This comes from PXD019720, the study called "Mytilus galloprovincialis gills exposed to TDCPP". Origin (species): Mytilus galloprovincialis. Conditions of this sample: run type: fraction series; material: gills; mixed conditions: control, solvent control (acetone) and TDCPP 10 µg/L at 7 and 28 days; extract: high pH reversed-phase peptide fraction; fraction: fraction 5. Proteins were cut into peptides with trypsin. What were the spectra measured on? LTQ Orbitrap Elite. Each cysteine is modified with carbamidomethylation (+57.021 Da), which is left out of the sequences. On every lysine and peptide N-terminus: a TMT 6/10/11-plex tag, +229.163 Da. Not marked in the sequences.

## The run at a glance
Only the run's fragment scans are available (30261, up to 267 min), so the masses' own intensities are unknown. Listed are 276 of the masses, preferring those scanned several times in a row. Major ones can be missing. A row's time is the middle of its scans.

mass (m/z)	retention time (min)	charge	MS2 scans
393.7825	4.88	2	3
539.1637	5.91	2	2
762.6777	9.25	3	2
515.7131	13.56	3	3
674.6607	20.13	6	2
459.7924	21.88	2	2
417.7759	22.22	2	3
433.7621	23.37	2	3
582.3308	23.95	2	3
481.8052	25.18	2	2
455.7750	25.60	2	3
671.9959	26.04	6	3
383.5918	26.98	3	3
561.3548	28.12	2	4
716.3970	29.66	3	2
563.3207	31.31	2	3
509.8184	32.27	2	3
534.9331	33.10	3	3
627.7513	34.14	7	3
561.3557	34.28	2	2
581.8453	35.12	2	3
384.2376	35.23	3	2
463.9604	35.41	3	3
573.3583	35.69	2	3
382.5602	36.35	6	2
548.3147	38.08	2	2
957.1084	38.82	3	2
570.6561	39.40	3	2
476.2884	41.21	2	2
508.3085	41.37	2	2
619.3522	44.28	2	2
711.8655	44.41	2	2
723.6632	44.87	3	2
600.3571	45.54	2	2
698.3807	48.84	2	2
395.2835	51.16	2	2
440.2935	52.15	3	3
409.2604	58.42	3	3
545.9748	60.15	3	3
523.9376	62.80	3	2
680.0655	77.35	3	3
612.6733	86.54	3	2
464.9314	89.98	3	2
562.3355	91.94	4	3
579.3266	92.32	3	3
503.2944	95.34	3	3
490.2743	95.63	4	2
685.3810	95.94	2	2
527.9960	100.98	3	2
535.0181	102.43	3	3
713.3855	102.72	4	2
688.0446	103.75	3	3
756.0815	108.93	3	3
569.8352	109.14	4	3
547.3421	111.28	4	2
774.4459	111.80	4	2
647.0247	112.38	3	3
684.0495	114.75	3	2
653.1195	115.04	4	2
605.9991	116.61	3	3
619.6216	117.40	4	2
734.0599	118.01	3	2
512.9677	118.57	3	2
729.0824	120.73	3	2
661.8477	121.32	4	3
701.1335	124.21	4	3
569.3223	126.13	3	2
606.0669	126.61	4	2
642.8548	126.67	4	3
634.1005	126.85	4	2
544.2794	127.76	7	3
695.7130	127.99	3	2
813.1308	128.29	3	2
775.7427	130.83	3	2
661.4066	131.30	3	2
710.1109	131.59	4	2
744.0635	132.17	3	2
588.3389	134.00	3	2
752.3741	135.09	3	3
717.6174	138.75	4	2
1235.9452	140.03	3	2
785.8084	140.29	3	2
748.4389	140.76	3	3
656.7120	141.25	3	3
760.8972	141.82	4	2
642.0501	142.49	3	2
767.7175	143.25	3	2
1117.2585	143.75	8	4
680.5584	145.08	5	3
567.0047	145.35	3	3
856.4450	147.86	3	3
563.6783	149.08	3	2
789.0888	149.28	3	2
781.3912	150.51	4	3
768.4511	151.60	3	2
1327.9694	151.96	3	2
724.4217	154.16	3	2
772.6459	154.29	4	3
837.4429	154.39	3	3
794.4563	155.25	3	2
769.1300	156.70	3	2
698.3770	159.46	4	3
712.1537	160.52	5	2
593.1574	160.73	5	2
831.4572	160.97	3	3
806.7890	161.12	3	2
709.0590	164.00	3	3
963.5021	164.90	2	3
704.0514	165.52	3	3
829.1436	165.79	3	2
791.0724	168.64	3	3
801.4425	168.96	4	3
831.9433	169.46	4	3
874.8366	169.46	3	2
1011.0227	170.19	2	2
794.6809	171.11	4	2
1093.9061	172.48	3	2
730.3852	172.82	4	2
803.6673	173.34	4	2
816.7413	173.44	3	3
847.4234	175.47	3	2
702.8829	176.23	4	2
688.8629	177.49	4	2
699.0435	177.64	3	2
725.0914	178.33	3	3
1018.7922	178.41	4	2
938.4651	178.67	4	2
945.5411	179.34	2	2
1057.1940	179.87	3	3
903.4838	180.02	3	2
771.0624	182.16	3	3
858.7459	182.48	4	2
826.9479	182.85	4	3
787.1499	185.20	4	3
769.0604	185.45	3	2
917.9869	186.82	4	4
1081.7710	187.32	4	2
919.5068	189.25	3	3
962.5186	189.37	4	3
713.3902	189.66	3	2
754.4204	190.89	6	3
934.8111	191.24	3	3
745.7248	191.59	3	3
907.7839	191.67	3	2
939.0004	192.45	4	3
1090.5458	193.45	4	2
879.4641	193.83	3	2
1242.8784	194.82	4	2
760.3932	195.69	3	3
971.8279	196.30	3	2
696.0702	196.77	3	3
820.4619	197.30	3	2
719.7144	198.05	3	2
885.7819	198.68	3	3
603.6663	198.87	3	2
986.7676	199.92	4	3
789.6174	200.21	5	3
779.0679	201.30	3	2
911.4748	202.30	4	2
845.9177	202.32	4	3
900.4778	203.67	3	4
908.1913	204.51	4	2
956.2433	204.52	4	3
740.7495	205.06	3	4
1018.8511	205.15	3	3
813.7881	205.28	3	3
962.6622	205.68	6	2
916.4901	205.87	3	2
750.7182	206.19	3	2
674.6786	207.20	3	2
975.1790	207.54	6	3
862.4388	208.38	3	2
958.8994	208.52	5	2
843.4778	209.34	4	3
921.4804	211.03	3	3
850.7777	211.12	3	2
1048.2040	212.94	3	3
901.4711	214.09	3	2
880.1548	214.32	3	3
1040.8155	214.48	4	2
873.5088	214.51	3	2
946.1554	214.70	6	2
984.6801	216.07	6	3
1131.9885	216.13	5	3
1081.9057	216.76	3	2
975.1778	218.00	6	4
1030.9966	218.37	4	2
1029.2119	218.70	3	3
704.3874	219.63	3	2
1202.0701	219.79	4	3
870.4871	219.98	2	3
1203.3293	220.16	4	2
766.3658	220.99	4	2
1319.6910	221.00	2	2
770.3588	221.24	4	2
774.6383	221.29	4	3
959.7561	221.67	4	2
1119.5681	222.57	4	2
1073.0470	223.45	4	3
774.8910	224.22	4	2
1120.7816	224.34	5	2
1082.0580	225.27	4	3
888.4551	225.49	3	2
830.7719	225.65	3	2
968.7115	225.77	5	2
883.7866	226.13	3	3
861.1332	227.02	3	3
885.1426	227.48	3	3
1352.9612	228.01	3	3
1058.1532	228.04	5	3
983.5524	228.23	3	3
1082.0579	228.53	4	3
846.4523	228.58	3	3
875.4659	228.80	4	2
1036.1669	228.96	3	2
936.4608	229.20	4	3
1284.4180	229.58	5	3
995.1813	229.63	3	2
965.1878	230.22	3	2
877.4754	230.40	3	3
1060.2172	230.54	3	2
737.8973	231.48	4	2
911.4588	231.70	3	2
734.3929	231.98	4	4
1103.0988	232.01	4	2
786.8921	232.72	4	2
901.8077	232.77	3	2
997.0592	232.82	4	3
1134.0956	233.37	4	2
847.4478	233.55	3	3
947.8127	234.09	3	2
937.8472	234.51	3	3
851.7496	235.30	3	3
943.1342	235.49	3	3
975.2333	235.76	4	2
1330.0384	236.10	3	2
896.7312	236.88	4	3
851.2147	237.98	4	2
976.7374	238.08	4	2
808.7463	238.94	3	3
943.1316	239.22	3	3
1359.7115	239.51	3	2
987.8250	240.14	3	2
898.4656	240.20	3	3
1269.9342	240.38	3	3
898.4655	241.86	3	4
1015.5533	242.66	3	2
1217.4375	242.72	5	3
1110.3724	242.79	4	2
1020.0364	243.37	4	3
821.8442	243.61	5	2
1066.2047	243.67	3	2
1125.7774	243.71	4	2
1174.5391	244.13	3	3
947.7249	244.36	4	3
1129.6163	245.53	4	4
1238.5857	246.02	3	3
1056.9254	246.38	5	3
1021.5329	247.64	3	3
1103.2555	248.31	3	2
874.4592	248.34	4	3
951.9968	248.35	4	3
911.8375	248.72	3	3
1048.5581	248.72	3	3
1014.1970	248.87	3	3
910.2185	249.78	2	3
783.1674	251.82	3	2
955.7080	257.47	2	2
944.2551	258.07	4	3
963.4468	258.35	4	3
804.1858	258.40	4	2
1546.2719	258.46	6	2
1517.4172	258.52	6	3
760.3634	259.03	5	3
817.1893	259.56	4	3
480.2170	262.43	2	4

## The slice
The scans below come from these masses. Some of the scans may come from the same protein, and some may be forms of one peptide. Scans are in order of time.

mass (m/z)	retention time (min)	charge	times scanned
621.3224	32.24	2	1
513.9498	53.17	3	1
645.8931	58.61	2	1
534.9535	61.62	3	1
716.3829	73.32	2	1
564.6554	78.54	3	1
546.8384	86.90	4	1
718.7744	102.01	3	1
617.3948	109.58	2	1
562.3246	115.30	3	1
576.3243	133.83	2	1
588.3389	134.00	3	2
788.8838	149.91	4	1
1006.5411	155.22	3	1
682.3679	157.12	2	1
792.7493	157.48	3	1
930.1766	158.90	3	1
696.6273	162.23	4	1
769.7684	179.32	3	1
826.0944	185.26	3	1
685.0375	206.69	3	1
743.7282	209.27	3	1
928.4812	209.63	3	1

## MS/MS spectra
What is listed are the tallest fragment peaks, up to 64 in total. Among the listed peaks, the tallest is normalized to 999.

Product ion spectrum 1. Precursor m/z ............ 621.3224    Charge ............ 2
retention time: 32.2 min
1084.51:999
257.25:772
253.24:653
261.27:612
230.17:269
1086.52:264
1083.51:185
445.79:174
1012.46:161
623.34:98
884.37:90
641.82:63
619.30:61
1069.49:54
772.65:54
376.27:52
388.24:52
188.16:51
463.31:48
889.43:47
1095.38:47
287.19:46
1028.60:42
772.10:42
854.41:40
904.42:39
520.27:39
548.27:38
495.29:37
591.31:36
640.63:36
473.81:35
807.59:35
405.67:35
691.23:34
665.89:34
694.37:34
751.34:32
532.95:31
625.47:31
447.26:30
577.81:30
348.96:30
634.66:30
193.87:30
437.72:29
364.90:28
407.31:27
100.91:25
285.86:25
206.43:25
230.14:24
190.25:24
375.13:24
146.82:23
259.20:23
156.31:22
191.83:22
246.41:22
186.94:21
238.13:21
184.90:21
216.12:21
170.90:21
Rank 1: GTCACSK - very likely
Source protein: Agrin (MGAL_10B025405, A0A8B6BVN2)
Peak assignments: whole tag at 230.17 | a1 at 259.20 | b1 at 287.19 | y1 at 376.27 | b2 at 388.24 | y2 at 463.31 | a3 at 520.27 | b3 at 548.27 | a4 at 591.31 | b4 at 619.30 | y3 at 623.34 | y4 at 694.37 | y5 at 854.41

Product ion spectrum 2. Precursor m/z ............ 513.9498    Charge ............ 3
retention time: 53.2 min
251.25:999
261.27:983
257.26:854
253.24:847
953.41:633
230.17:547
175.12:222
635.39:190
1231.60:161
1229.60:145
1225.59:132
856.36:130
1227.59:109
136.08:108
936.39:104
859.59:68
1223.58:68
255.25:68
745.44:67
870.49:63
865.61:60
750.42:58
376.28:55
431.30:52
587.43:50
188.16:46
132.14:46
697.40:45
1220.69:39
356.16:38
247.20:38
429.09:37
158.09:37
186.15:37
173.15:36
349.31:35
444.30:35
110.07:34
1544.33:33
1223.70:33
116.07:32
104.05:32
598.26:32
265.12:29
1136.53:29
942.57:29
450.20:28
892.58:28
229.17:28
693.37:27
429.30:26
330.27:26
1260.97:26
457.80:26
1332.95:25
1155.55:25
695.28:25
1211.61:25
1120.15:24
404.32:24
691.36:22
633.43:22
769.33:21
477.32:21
Rank 1: KPSGNMYER - near certain
Source protein: NADH dehydrogenase [ubiquinone] 1 alpha subcomplex subunit 11 (MGAL_10B031310, A0A8B6EXL9)
Peak assignments: imm. M at 104.05 | imm. Y at 136.08 | y1-NH3 at 158.09 | y1 at 175.12 | whole tag at 230.17 | y3-NH3 at 450.20 | b1 at 587.43 | y4 at 598.26 | y5-NH3 at 695.28 | y6 at 769.33 | y7 at 856.36 | y8-NH3 at 936.39 | b5 at 942.57 | y8 at 953.41

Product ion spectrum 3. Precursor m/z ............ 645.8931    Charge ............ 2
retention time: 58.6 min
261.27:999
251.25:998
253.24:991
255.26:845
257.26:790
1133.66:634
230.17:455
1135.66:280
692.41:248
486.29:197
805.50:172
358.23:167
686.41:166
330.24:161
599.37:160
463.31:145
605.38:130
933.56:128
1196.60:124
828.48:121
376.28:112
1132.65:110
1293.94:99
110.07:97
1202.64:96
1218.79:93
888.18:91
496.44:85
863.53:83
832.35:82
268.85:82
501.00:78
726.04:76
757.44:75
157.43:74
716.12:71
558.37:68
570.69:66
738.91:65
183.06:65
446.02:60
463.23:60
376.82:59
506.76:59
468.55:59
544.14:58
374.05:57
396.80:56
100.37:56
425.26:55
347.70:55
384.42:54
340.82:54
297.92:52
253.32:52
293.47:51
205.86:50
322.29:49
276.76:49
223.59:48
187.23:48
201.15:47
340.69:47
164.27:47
Rank 1: QQLSAASK - near certain
Source protein: Protein fantom (MGAL_10B072550, A0A8B6C3X4)
Peak assignments: whole tag at 230.17 | a1 at 330.24 | b1 at 358.23 | y1 at 376.28 | y2 at 463.31 | b2 at 486.29 | b3 at 599.37 | y4 at 605.38 | b4 at 686.41 | y5 at 692.41 | b5 at 757.44 | y6 at 805.50 | b6 at 828.48 | y7 at 933.56

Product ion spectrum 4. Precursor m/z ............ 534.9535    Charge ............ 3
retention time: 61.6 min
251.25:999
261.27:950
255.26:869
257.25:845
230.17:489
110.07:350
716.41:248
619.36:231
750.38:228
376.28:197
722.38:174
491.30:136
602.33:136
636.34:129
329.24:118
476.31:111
Rank 1: VFCNHPQDK - near certain
Source protein: Glycogen debranching enzyme (MGAL_10B033162, A0A8B6DTR6)
Peak assignments: imm. H at 110.07 | whole tag at 230.17 | b1 at 329.24 | y1 at 376.28 | b2 at 476.31 | y2 at 491.30 | y3-NH3 at 602.33 | y3 at 619.36 | b3 at 636.34 | y4 at 716.41 | a4 at 722.38 | b4 at 750.38

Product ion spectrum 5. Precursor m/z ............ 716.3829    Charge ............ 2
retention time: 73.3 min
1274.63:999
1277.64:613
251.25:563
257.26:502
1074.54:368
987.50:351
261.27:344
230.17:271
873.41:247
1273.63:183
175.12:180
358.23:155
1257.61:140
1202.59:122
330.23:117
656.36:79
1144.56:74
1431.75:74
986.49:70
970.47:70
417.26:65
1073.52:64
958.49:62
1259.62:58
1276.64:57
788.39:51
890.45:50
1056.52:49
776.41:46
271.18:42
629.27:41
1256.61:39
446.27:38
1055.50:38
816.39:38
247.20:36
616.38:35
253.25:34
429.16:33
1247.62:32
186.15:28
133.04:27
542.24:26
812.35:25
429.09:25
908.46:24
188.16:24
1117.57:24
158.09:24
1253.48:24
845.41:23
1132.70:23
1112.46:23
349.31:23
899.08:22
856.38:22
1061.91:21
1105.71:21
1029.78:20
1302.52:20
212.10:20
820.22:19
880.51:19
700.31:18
Rank 1: QSPNCGLSAIR - near certain
Source protein: Uncharacterized protein (MGAL_10B025309, A0A8B6GM70)
Peak assignments: imm. C(cam) at 133.04 | y1-NH3 at 158.09 | y1 at 175.12 | whole tag at 230.17 | y2-NH3 at 271.18 | a1 at 330.23 | b1 at 358.23 | a2 at 417.26 | internal PNCG at 429.16 | y4 at 446.27 | internal PNCGL at 542.24 | y6 at 616.38 | internal PNCGLS at 629.27 | b4 at 656.36 | y7 at 776.41 | a5 at 788.39 | b5 at 816.39 | a6 at 845.41 | b6-NH3 at 856.38 | b6 at 873.41 | y8 at 890.45 | a7 at 958.49 | y9-NH3 at 970.47 | b7 at 986.49 | y9 at 987.50 | b8 at 1073.52 | y10 at 1074.54 | b9 at 1144.56 | precursor at 1431.75

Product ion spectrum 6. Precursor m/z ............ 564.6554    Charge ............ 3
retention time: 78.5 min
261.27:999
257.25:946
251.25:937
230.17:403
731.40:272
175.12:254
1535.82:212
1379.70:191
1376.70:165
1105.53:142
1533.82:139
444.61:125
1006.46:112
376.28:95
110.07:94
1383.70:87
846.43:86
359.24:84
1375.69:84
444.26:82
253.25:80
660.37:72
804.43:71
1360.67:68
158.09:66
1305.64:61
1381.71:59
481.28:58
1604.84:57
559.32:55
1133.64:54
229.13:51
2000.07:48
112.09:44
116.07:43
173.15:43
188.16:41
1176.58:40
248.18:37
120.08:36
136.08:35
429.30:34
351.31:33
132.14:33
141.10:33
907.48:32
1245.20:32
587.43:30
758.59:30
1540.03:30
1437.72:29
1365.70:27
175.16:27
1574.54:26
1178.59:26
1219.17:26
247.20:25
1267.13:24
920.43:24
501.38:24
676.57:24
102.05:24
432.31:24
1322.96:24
Rank 1: KVCDATAELAR - near certain
Source protein: Importin-5 (MGAL_10B032382, A0A8B6ET20)
Peak assignments: imm. E at 102.05 | imm. R-NH3 at 112.09 | y1-NH3 at 158.09 | y1 at 175.12 | y2-NH3 at 229.13 | whole tag at 230.17 | y3 at 359.24 | b4^2 at 481.28 | y5 at 559.32 | b1 at 587.43 | y6 at 660.37 | y7 at 731.40 | y8 at 846.43 | y9 at 1006.46 | y10 at 1105.53 | b6 at 1133.64

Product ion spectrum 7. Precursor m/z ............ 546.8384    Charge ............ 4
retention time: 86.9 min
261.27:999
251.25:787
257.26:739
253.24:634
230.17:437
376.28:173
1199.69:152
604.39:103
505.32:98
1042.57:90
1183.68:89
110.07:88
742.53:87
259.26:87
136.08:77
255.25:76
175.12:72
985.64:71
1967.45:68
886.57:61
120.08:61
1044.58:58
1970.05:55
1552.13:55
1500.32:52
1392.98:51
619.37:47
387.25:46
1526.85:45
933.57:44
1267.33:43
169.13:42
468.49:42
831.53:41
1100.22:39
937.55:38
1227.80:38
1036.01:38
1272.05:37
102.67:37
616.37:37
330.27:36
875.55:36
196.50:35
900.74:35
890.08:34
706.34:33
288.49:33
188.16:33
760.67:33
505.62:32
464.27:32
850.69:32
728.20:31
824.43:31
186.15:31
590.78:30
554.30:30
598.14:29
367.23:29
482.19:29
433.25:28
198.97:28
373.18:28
Rank 1: AKDIVPVQDRVEK - very likely
Source protein: SH3 domain-containing protein (MGAL_10B073607, A0A8B6HA24)
Peak assignments: whole tag at 230.17 | y1 at 376.28 | b3^2 at 387.25 | y2 at 505.32 | y3 at 604.39 | b4 at 886.57 | y12-H2O^2 at 933.57 | b5 at 985.64 | y8 at 1199.69 | y11 at 1526.85

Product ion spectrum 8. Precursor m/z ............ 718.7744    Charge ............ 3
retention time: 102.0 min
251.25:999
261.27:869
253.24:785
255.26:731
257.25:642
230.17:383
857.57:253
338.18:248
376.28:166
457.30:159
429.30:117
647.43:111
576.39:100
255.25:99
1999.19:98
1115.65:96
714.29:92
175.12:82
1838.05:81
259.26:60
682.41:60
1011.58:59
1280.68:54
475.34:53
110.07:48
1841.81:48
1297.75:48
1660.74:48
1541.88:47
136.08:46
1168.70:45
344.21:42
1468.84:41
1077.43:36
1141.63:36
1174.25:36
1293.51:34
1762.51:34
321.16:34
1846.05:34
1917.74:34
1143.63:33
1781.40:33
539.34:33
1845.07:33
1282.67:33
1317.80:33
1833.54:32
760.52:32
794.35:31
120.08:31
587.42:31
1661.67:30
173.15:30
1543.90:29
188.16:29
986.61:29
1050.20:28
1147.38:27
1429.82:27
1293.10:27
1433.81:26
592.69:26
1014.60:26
Rank 1: GGLPQKEEPIATVK - near certain
Source protein: Protein fantom (MGAL_10B072550, A0A8B6C3X4)
Peak assignments: whole tag at 230.17 | b2 at 344.21 | y1 at 376.28 | a3 at 429.30 | b3 at 457.30 | y2 at 475.34 | y3 at 576.39 | y4 at 647.43 | b5 at 682.41 | y5 at 760.52 | y6 at 857.57 | y7 at 986.61 | y8 at 1115.65 | b7 at 1168.70 | b8 at 1297.75

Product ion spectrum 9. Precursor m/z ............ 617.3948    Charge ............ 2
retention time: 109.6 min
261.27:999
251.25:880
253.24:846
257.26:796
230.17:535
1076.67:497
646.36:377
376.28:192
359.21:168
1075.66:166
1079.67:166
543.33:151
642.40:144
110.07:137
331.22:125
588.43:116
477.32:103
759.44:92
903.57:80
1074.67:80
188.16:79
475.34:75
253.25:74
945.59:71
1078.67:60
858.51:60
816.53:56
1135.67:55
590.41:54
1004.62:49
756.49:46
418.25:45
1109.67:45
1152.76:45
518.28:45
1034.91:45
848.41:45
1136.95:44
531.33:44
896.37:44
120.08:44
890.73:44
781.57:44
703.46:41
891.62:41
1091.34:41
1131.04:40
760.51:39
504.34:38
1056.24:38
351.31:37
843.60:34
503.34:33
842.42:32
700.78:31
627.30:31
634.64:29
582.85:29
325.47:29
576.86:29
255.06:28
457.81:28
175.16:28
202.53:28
Rank 1: TSLDIVK - near certain
Source protein: Prefoldin subunit 3 (MGAL_10B048039, A0A8B6GC26)
Peak assignments: whole tag at 230.17 | b1 at 331.22 | y1 at 376.28 | b2 at 418.25 | y2 at 475.34 | a3 at 503.34 | b3 at 531.33 | y3 at 588.43 | b4 at 646.36 | y4 at 703.46 | b5 at 759.44 | y5 at 816.53 | b6 at 858.51 | y6 at 903.57

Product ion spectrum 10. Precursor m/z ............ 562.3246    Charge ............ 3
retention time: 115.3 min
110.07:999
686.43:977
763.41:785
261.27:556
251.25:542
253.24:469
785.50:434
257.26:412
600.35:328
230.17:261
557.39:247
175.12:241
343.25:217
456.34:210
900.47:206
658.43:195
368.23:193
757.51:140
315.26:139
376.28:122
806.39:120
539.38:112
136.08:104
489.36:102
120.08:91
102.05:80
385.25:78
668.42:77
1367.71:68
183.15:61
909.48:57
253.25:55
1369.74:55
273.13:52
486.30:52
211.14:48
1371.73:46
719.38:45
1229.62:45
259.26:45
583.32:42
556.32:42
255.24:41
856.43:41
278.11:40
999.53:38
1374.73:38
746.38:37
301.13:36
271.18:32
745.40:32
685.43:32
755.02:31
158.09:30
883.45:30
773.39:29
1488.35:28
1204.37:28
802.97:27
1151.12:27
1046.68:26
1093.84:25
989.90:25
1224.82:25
Rank 1: ILTEVHYNTPLR - near certain
Source protein: NADH dehydrogenase [ubiquinone] 1 alpha subcomplex subunit 11 (MGAL_10B031310, A0A8B6EXL9)
Peak assignments: imm. E at 102.05 | imm. H at 110.07 | imm. Y at 136.08 | y1-NH3 at 158.09 | y1 at 175.12 | internal PL-CO at 183.15 | internal PL at 211.14 | whole tag at 230.17 | y2-NH3 at 271.18 | internal HY-CO at 273.13 | internal YN at 278.11 | internal HY at 301.13 | a1 at 315.26 | b1 at 343.25 | y3-NH3 at 368.23 | y3 at 385.25 | b2 at 456.34 | y4 at 486.30 | b3-H2O at 539.38 | precursor-H2O^3 at 556.32 | b3 at 557.39 | y5-NH3 at 583.32 | y5 at 600.35 | a4 at 658.43 | b4-H2O at 668.42 | b4 at 686.43 | y6-H2O at 745.40 | y6-NH3 at 746.38 | a5 at 757.51 | y6 at 763.41 | b5 at 785.50 | y7-NH3 at 883.45 | y7 at 900.47 | y8 at 999.53 | y10 at 1229.62

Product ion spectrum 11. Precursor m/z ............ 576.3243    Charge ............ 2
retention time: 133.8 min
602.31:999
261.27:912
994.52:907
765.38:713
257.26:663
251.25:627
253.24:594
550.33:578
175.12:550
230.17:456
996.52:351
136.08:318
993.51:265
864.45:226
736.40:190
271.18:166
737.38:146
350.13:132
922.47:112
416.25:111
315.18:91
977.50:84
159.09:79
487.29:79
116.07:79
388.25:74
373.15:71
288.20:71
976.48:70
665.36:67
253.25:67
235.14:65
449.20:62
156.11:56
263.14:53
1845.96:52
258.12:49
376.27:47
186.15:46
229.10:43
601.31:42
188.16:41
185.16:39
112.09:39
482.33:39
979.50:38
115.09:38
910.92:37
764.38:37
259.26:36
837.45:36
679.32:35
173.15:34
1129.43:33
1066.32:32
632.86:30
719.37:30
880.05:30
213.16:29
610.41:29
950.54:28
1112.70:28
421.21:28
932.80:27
Rank 1: WADYVIR - near certain
Source protein: SCP domain-containing protein (MGAL_10B089594, A0A8B6ETA0)
Peak assignments: imm. R-NH3 at 112.09 | imm. Y at 136.08 | imm. W at 159.09 | y1 at 175.12 | whole tag at 230.17 | y2-NH3 at 271.18 | y2 at 288.20 | internal ADY at 350.13 | a1 at 388.25 | b1 at 416.25 | internal ADYV at 449.20 | b2 at 487.29 | y4 at 550.33 | b3 at 602.31 | y5 at 665.36 | y6-NH3 at 719.37 | y6 at 736.40 | a4 at 737.38 | b4 at 765.38 | b5 at 864.45

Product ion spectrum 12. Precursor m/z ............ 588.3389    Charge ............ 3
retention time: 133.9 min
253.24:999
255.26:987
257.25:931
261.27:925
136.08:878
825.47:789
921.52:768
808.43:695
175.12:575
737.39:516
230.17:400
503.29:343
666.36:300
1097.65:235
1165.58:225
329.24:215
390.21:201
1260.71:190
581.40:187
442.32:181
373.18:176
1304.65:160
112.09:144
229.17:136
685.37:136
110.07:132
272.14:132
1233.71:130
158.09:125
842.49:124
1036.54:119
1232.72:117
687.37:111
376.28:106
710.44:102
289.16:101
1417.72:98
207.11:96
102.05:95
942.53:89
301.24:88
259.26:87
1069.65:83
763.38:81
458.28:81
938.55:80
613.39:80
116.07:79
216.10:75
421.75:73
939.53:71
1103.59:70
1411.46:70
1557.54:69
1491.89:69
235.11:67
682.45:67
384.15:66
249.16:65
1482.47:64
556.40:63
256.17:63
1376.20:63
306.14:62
Rank 1: VIREDIAAYITNR - near certain
Source protein: alanine transaminase (MGAL_10B083291, A0A8B6CBI6)
Peak assignments: imm. E at 102.05 | imm. R-NH3 at 112.09 | imm. Y at 136.08 | y1-NH3 at 158.09 | y1 at 175.12 | internal AY-CO at 207.11 | internal TN at 216.10 | whole tag at 230.17 | internal AY at 235.11 | internal IAA at 256.17 | y2-NH3 at 272.14 | y2 at 289.16 | a1 at 301.24 | internal AAY at 306.14 | b1 at 329.24 | y3-NH3 at 373.18 | y3 at 390.21 | b5^2 at 421.75 | b2 at 442.32 | y4 at 503.29 | b3-NH3 at 581.40 | y5 at 666.36 | b4-NH3 at 710.44 | y6 at 737.39 | y7 at 808.43 | b5-NH3 at 825.47 | b5 at 842.49 | y8 at 921.52 | b6-NH3 at 938.55 | y9 at 1036.54 | a8 at 1069.65 | b8 at 1097.65 | y10 at 1165.58 | a9 at 1232.72 | b9 at 1260.71 | y11-NH3 at 1304.65

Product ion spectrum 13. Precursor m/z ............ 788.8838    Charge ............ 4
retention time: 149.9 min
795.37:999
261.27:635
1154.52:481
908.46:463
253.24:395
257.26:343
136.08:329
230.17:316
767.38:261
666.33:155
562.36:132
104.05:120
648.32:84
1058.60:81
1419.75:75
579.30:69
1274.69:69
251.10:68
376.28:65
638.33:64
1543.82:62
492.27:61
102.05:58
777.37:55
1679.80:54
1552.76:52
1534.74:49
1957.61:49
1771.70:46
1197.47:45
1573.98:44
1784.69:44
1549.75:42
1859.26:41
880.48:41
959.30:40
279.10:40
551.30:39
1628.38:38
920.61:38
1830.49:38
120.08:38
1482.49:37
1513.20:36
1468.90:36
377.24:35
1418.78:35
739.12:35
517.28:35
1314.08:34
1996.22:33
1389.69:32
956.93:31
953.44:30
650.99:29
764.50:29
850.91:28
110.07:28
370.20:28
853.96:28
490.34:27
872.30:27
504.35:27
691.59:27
Rank 1: FDSSELMDYEYDEENHKWK - near certain
Source protein: Uncharacterized protein (MGAL_10B080421, A0A8B6HF91)
Peak assignments: imm. E at 102.05 | imm. M at 104.05 | imm. H at 110.07 | imm. F at 120.08 | imm. Y at 136.08 | whole tag at 230.17 | internal DY-CO at 251.10 | internal DY at 279.10 | y1 at 376.28 | b1 at 377.24 | b2 at 492.27 | a3 at 551.30 | y2 at 562.36 | b3 at 579.30 | a4 at 638.33 | b4-H2O at 648.32 | b4 at 666.33 | a5 at 767.38 | b5-H2O at 777.37 | b5 at 795.37 | y9^2 at 853.96 | b6 at 908.46 | b8 at 1154.52 | y8 at 1543.82

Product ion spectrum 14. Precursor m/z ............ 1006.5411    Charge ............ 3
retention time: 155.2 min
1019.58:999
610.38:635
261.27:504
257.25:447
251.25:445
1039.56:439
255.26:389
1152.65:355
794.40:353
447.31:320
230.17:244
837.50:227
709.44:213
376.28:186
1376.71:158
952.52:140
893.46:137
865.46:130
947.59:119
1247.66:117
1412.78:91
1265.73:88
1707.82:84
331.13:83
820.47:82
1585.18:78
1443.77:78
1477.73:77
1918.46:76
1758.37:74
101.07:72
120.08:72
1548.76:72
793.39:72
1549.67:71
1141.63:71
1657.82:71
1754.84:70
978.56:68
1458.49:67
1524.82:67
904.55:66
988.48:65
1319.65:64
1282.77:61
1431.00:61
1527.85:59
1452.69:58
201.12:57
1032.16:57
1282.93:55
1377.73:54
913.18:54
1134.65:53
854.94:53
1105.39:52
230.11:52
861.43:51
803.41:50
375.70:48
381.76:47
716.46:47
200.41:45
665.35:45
Rank 1: KESTDPMETQFLLSDQVYAK - near certain
Source protein: Prefoldin subunit 3 (MGAL_10B048039, A0A8B6GC26)
Peak assignments: imm. Q at 101.07 | imm. F at 120.08 | internal LS at 201.12 | internal TQ at 230.11 | whole tag at 230.17 | internal SDQ at 331.13 | y1 at 376.28 | y2 at 447.31 | y3 at 610.38 | y4 at 709.44 | b2 at 716.46 | b10-H2O^2 at 794.40 | b10^2 at 803.41 | y5-NH3 at 820.47 | y5 at 837.50 | b4 at 904.55 | y6 at 952.52 | b5 at 1019.58 | y7 at 1039.56 | y8-H2O at 1134.65 | y8 at 1152.65 | b7 at 1247.66 | y9 at 1265.73 | b8 at 1376.71 | y10 at 1412.78 | b9 at 1477.73

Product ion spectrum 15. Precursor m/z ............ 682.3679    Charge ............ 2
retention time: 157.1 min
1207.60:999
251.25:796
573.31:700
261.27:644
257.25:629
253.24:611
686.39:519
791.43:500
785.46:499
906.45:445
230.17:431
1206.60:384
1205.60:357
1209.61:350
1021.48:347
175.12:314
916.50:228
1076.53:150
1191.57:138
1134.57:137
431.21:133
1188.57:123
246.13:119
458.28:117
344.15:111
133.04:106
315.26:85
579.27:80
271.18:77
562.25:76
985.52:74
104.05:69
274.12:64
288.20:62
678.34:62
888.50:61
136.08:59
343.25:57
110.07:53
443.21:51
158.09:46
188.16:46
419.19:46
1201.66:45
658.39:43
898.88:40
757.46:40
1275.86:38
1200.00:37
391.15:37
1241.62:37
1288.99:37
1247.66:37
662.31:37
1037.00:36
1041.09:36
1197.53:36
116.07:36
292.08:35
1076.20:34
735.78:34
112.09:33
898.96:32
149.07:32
Rank 1: IDDIVMCIR - near certain
Source protein: T-complex protein 1 subunit delta (MGAL_10B055591, A0A8B6FND3)
Peak assignments: imm. M at 104.05 | imm. R-NH3 at 112.09 | imm. C(cam) at 133.04 | y1-NH3 at 158.09 | y1 at 175.12 | whole tag at 230.17 | y2-NH3 at 271.18 | y2 at 288.20 | a1 at 315.26 | b1 at 343.25 | internal DDI at 344.15 | internal VMC at 391.15 | y3-NH3 at 431.21 | internal DDIV at 443.21 | b2 at 458.28 | y4-NH3 at 562.25 | b3 at 573.31 | y4 at 579.27 | a4 at 658.39 | y5 at 678.34 | b4 at 686.39 | a5 at 757.46 | b5 at 785.46 | y6 at 791.43 | y7 at 906.45 | b6 at 916.50 | y8 at 1021.48 | b7 at 1076.53

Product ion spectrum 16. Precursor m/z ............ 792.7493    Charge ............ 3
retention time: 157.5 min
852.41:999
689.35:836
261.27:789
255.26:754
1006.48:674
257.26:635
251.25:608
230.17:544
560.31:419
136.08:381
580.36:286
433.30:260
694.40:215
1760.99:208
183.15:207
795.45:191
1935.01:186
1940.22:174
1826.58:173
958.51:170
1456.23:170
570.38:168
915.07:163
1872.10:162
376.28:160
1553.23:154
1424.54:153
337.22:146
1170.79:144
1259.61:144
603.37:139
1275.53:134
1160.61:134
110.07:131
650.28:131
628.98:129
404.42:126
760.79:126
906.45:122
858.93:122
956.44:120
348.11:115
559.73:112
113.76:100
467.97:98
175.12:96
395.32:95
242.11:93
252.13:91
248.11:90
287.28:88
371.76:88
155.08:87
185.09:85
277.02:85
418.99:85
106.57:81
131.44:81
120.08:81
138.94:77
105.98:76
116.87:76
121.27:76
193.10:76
Rank 1: CAVEYPGPITTYTNFGK - near certain
Source protein: SCP domain-containing protein (MGAL_10B089594, A0A8B6ETA0)
Peak assignments: imm. F at 120.08 | imm. Y at 136.08 | whole tag at 230.17 | internal PGP at 252.13 | y1 at 376.28 | y2 at 433.30 | b3 at 560.31 | y3 at 580.36 | b4 at 689.35 | y4 at 694.40 | y5 at 795.45 | b5 at 852.41 | y6 at 958.51 | b7 at 1006.48 | y8 at 1160.61

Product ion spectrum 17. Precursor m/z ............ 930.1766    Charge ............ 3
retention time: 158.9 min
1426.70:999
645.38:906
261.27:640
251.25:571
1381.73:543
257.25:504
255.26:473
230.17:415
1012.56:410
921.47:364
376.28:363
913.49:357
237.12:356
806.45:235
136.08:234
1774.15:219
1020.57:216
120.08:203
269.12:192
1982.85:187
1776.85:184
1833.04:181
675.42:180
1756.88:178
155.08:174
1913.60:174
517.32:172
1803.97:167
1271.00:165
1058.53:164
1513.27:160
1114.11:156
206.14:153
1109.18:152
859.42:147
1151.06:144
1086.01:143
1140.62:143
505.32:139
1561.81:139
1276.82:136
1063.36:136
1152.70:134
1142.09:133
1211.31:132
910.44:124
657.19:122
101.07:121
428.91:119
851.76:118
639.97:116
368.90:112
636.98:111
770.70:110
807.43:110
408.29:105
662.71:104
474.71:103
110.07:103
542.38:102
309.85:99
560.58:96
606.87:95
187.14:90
Rank 1: SSLQPGGGVQPGLPTYTLSDVEK - very likely
Source protein: Sulfite oxidase (MGAL_10B073929, A0A8B6CNQ4)
Peak assignments: imm. Q at 101.07 | imm. Y at 136.08 | whole tag at 230.17 | internal PGGG at 269.12 | y1 at 376.28 | y2 at 505.32 | b3 at 517.32 | b4 at 645.38 | y5 at 806.45 | b8 at 913.49 | b9 at 1012.56 | y7 at 1020.57 | b10 at 1140.62 | y10 at 1381.73

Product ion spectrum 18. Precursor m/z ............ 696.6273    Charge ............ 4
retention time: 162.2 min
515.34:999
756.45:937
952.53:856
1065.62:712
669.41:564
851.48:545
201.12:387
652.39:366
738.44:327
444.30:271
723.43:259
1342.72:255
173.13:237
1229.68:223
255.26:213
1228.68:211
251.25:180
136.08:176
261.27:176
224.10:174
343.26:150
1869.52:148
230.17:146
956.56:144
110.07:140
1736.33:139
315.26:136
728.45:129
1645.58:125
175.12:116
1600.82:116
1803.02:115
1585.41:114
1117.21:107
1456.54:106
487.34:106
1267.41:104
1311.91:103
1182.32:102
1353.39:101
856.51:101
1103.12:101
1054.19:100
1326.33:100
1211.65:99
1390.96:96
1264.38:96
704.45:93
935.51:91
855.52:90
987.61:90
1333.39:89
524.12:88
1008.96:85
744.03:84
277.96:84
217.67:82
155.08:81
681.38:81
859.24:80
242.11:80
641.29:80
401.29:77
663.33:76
Rank 1: ITAPGSVTVEEQNYLTQAHNLLR - near certain
Source protein: SCP domain-containing protein (MGAL_10B089594, A0A8B6ETA0)
Peak assignments: imm. H at 110.07 | imm. Y at 136.08 | internal PG at 155.08 | internal VT-CO at 173.13 | y1 at 175.12 | internal VT at 201.12 | internal PGS-H2O at 224.10 | whole tag at 230.17 | internal PGS at 242.11 | a1 at 315.26 | b1 at 343.26 | y3 at 401.29 | b2 at 444.30 | a3 at 487.34 | b3 at 515.34 | y5 at 652.39 | b5 at 669.41 | y6 at 723.43 | b6-H2O at 738.44 | b6 at 756.45 | y7 at 851.48 | b7 at 855.52 | y8-NH3 at 935.51 | y8 at 952.53 | b8 at 956.56 | y9 at 1065.62 | y10-NH3 at 1211.65 | y10 at 1228.68 | y11 at 1342.72

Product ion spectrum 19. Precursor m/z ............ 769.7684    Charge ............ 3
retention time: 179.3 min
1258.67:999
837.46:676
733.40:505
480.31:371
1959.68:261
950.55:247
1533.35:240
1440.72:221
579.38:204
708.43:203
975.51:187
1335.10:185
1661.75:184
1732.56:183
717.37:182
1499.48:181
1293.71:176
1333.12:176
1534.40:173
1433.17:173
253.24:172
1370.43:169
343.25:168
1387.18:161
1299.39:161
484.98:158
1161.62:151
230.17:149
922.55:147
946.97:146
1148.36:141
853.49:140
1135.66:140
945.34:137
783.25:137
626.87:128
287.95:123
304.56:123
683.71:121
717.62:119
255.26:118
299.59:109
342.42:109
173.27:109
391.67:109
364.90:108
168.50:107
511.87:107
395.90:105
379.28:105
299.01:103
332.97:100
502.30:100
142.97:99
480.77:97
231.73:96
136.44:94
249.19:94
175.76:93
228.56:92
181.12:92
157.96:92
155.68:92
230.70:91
Rank 1: LHVEEIVPSVIEPSFGIGR - near certain
Source protein: Glycine--tRNA ligase (MGAL_10B063688, A0A8B6D126)
Peak assignments: whole tag at 230.17 | b1 at 343.25 | b2 at 480.31 | b3 at 579.38 | b4 at 708.43 | y7 at 733.40 | b5 at 837.46 | a6 at 922.55 | b6 at 950.55 | y11 at 1161.62 | y12 at 1258.67

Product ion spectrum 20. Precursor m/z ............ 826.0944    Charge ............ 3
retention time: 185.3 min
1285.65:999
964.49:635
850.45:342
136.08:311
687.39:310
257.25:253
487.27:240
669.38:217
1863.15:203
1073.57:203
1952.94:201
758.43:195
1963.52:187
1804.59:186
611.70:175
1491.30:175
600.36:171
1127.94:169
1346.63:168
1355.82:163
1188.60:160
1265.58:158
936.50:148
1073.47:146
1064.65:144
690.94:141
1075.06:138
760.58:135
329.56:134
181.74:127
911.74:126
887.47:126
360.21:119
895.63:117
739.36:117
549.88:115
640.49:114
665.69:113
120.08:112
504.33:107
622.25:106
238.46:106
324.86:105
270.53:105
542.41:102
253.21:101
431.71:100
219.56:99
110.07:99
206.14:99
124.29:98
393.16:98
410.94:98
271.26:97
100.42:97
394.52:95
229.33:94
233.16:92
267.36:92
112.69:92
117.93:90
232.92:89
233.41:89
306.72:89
Rank 1: AADLSYNVQPDSVEGIWNLR - near certain
Source protein: Sulfite oxidase (MGAL_10B073929, A0A8B6CNQ4)
Peak assignments: imm. Y at 136.08 | b3 at 487.27 | b4 at 600.36 | b5-H2O at 669.38 | b5 at 687.39 | y6 at 758.43 | b6 at 850.45 | y7 at 887.47 | a7 at 936.50 | b7 at 964.49 | y9 at 1073.57 | y10 at 1188.60 | y11 at 1285.65

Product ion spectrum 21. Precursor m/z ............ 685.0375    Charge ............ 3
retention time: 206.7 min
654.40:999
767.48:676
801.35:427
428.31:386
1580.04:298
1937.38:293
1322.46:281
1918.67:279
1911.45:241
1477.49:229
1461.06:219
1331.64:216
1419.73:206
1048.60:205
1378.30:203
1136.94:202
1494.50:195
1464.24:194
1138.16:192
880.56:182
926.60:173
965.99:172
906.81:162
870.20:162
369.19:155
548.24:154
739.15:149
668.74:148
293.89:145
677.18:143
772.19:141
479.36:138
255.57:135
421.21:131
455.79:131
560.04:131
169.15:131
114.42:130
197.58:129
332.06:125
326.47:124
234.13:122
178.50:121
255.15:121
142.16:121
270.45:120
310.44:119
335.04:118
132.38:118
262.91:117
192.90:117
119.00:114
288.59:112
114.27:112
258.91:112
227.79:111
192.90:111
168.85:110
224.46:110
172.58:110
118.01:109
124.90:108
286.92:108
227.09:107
Rank 1: VVPELLQIMDDNANPR - very likely
Source protein: Importin-5 (MGAL_10B032382, A0A8B6ET20)
Peak assignments: y2-NH3 at 255.15 | y3-NH3 at 369.19 | b2 at 428.31 | b4 at 654.40 | b5 at 767.48 | y7 at 801.35 | b6 at 880.56

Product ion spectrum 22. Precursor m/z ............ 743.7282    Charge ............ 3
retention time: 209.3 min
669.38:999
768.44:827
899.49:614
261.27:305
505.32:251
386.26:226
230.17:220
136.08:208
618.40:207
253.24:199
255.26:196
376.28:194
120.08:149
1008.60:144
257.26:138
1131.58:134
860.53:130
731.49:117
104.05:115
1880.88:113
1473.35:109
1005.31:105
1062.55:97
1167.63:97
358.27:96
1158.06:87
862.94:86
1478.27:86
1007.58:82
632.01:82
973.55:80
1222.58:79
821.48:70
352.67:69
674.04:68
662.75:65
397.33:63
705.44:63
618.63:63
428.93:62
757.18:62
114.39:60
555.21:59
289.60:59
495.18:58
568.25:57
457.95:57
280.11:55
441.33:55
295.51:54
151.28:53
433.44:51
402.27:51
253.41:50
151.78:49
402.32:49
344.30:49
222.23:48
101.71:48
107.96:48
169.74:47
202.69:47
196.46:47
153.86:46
Rank 1: GVPADVMYCFELLEK - near certain
Source protein: alanine transaminase (MGAL_10B083291, A0A8B6CBI6)
Peak assignments: imm. M at 104.05 | imm. F at 120.08 | imm. Y at 136.08 | whole tag at 230.17 | a2 at 358.27 | y1 at 376.28 | b2 at 386.26 | y2 at 505.32 | y3 at 618.40 | b5 at 669.38 | y4 at 731.49 | b6 at 768.44 | y5 at 860.53 | b7 at 899.49 | b8 at 1062.55 | y7 at 1167.63 | b9 at 1222.58

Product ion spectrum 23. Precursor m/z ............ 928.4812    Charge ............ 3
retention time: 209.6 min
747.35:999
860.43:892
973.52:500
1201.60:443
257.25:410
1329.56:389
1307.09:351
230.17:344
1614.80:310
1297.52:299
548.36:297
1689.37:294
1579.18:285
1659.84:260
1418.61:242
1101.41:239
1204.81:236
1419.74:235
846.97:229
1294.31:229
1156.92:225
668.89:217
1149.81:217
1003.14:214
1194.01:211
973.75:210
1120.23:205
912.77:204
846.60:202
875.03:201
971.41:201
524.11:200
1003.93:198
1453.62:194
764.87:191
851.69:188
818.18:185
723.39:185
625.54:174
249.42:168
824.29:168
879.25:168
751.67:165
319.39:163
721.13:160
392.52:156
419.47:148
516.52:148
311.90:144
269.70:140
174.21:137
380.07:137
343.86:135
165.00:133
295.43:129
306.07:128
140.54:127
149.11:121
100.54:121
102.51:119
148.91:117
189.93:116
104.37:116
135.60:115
Rank 1: TWDDILNNYPLFEQQEATK - very likely
Source protein: Glycine--tRNA ligase (MGAL_10B063688, A0A8B6D126)
Peak assignments: whole tag at 230.17 | y3 at 548.36 | b4 at 747.35 | b5 at 860.43 | b6 at 973.52 | b8 at 1201.60

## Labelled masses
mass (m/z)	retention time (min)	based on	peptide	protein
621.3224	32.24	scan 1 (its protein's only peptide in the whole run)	GTCACSK	Agrin (A0A8B6BVN2) (rests on one peptide)
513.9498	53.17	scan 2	KPSGNMYER	NADH dehydrogenase [ubiquinone] 1 alpha subcomplex subunit 11 (A0A8B6EXL9)
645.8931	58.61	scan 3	QQLSAASK	Protein fantom (A0A8B6C3X4)
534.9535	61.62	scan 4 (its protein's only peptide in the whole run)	VFCNHPQDK	Glycogen debranching enzyme (A0A8B6DTR6) (rests on one peptide)
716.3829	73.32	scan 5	QSPNCGLSAIR	Uncharacterized protein (A0A8B6GM70)
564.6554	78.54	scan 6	KVCDATAELAR	Importin-5 (A0A8B6ET20)
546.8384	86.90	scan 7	AKDIVPVQDRVEK	SH3 domain-containing protein (A0A8B6HA24)
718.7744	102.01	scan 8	GGLPQKEEPIATVK	Protein fantom (A0A8B6C3X4)
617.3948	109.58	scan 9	TSLDIVK	Prefoldin subunit 3 (A0A8B6GC26)
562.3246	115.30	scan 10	ILTEVHYNTPLR	NADH dehydrogenase [ubiquinone] 1 alpha subcomplex subunit 11 (A0A8B6EXL9)
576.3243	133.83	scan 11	WADYVIR	SCP domain-containing protein (A0A8B6ETA0)
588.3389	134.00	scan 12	VIREDIAAYITNR	alanine transaminase (A0A8B6CBI6)
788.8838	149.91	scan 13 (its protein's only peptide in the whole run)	FDSSELMDYEYDEENHKWK	Uncharacterized protein (A0A8B6HF91) (rests on one peptide)
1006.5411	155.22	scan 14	KESTDPMETQFLLSDQVYAK	Prefoldin subunit 3 (A0A8B6GC26)
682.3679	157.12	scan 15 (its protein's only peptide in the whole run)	IDDIVMCIR	T-complex protein 1 subunit delta (A0A8B6FND3) (rests on one peptide)
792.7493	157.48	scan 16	CAVEYPGPITTYTNFGK	SCP domain-containing protein (A0A8B6ETA0)
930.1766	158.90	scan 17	SSLQPGGGVQPGLPTYTLSDVEK	Sulfite oxidase (A0A8B6CNQ4)
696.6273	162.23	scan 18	ITAPGSVTVEEQNYLTQAHNLLR	SCP domain-containing protein (A0A8B6ETA0)
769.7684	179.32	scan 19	LHVEEIVPSVIEPSFGIGR	Glycine--tRNA ligase (A0A8B6D126)
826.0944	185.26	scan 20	AADLSYNVQPDSVEGIWNLR	Sulfite oxidase (A0A8B6CNQ4)
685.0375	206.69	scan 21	VVPELLQIMDDNANPR	Importin-5 (A0A8B6ET20)
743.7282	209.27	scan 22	GVPADVMYCFELLEK	alanine transaminase (A0A8B6CBI6)
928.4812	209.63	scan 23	TWDDILNNYPLFEQQEATK	Glycine--tRNA ligase (A0A8B6D126)

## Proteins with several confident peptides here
- Scans 2 and 10: 2 peptides of NADH dehydrogenase [ubiquinone] 1 alpha subcomplex subunit 11 (MGAL_10B031310, A0A8B6EXL9). These scans cover residues 22-33 and 174-182 of its 197 residues.
- Scans 3 and 8: 2 peptides of Protein fantom (MGAL_10B072550, A0A8B6C3X4). These scans cover residues 125-132 and 915-928 of its 1366 residues.
- Scans 6 and 21: 2 peptides of Importin-5 (MGAL_10B032382, A0A8B6ET20). These scans cover residues 105-115 and 439-454 of its 639 residues.
- Scans 9 and 14: 2 peptides of Prefoldin subunit 3 (MGAL_10B048039, A0A8B6GC26). These scans cover residues 80-86 and 92-111 of its 192 residues.
- Scans 11, 16 and 18: 3 peptides of SCP domain-containing protein (MGAL_10B089594, A0A8B6ETA0). These scans cover residues 362-384 and 400-423 of its 494 residues.
- Scans 12 and 22: 2 peptides of alanine transaminase (MGAL_10B083291, A0A8B6CBI6). These scans cover residues 145-157 and 445-459 of its 509 residues.
- Scans 17 and 20: 2 peptides of Sulfite oxidase (MGAL_10B073929, A0A8B6CNQ4). These scans cover residues 109-131 and 552-571 of its 588 residues.
- Scans 19 and 23: 2 peptides of Glycine--tRNA ligase (MGAL_10B063688, A0A8B6D126). These scans cover residues 567-585 and 716-734 of its 736 residues.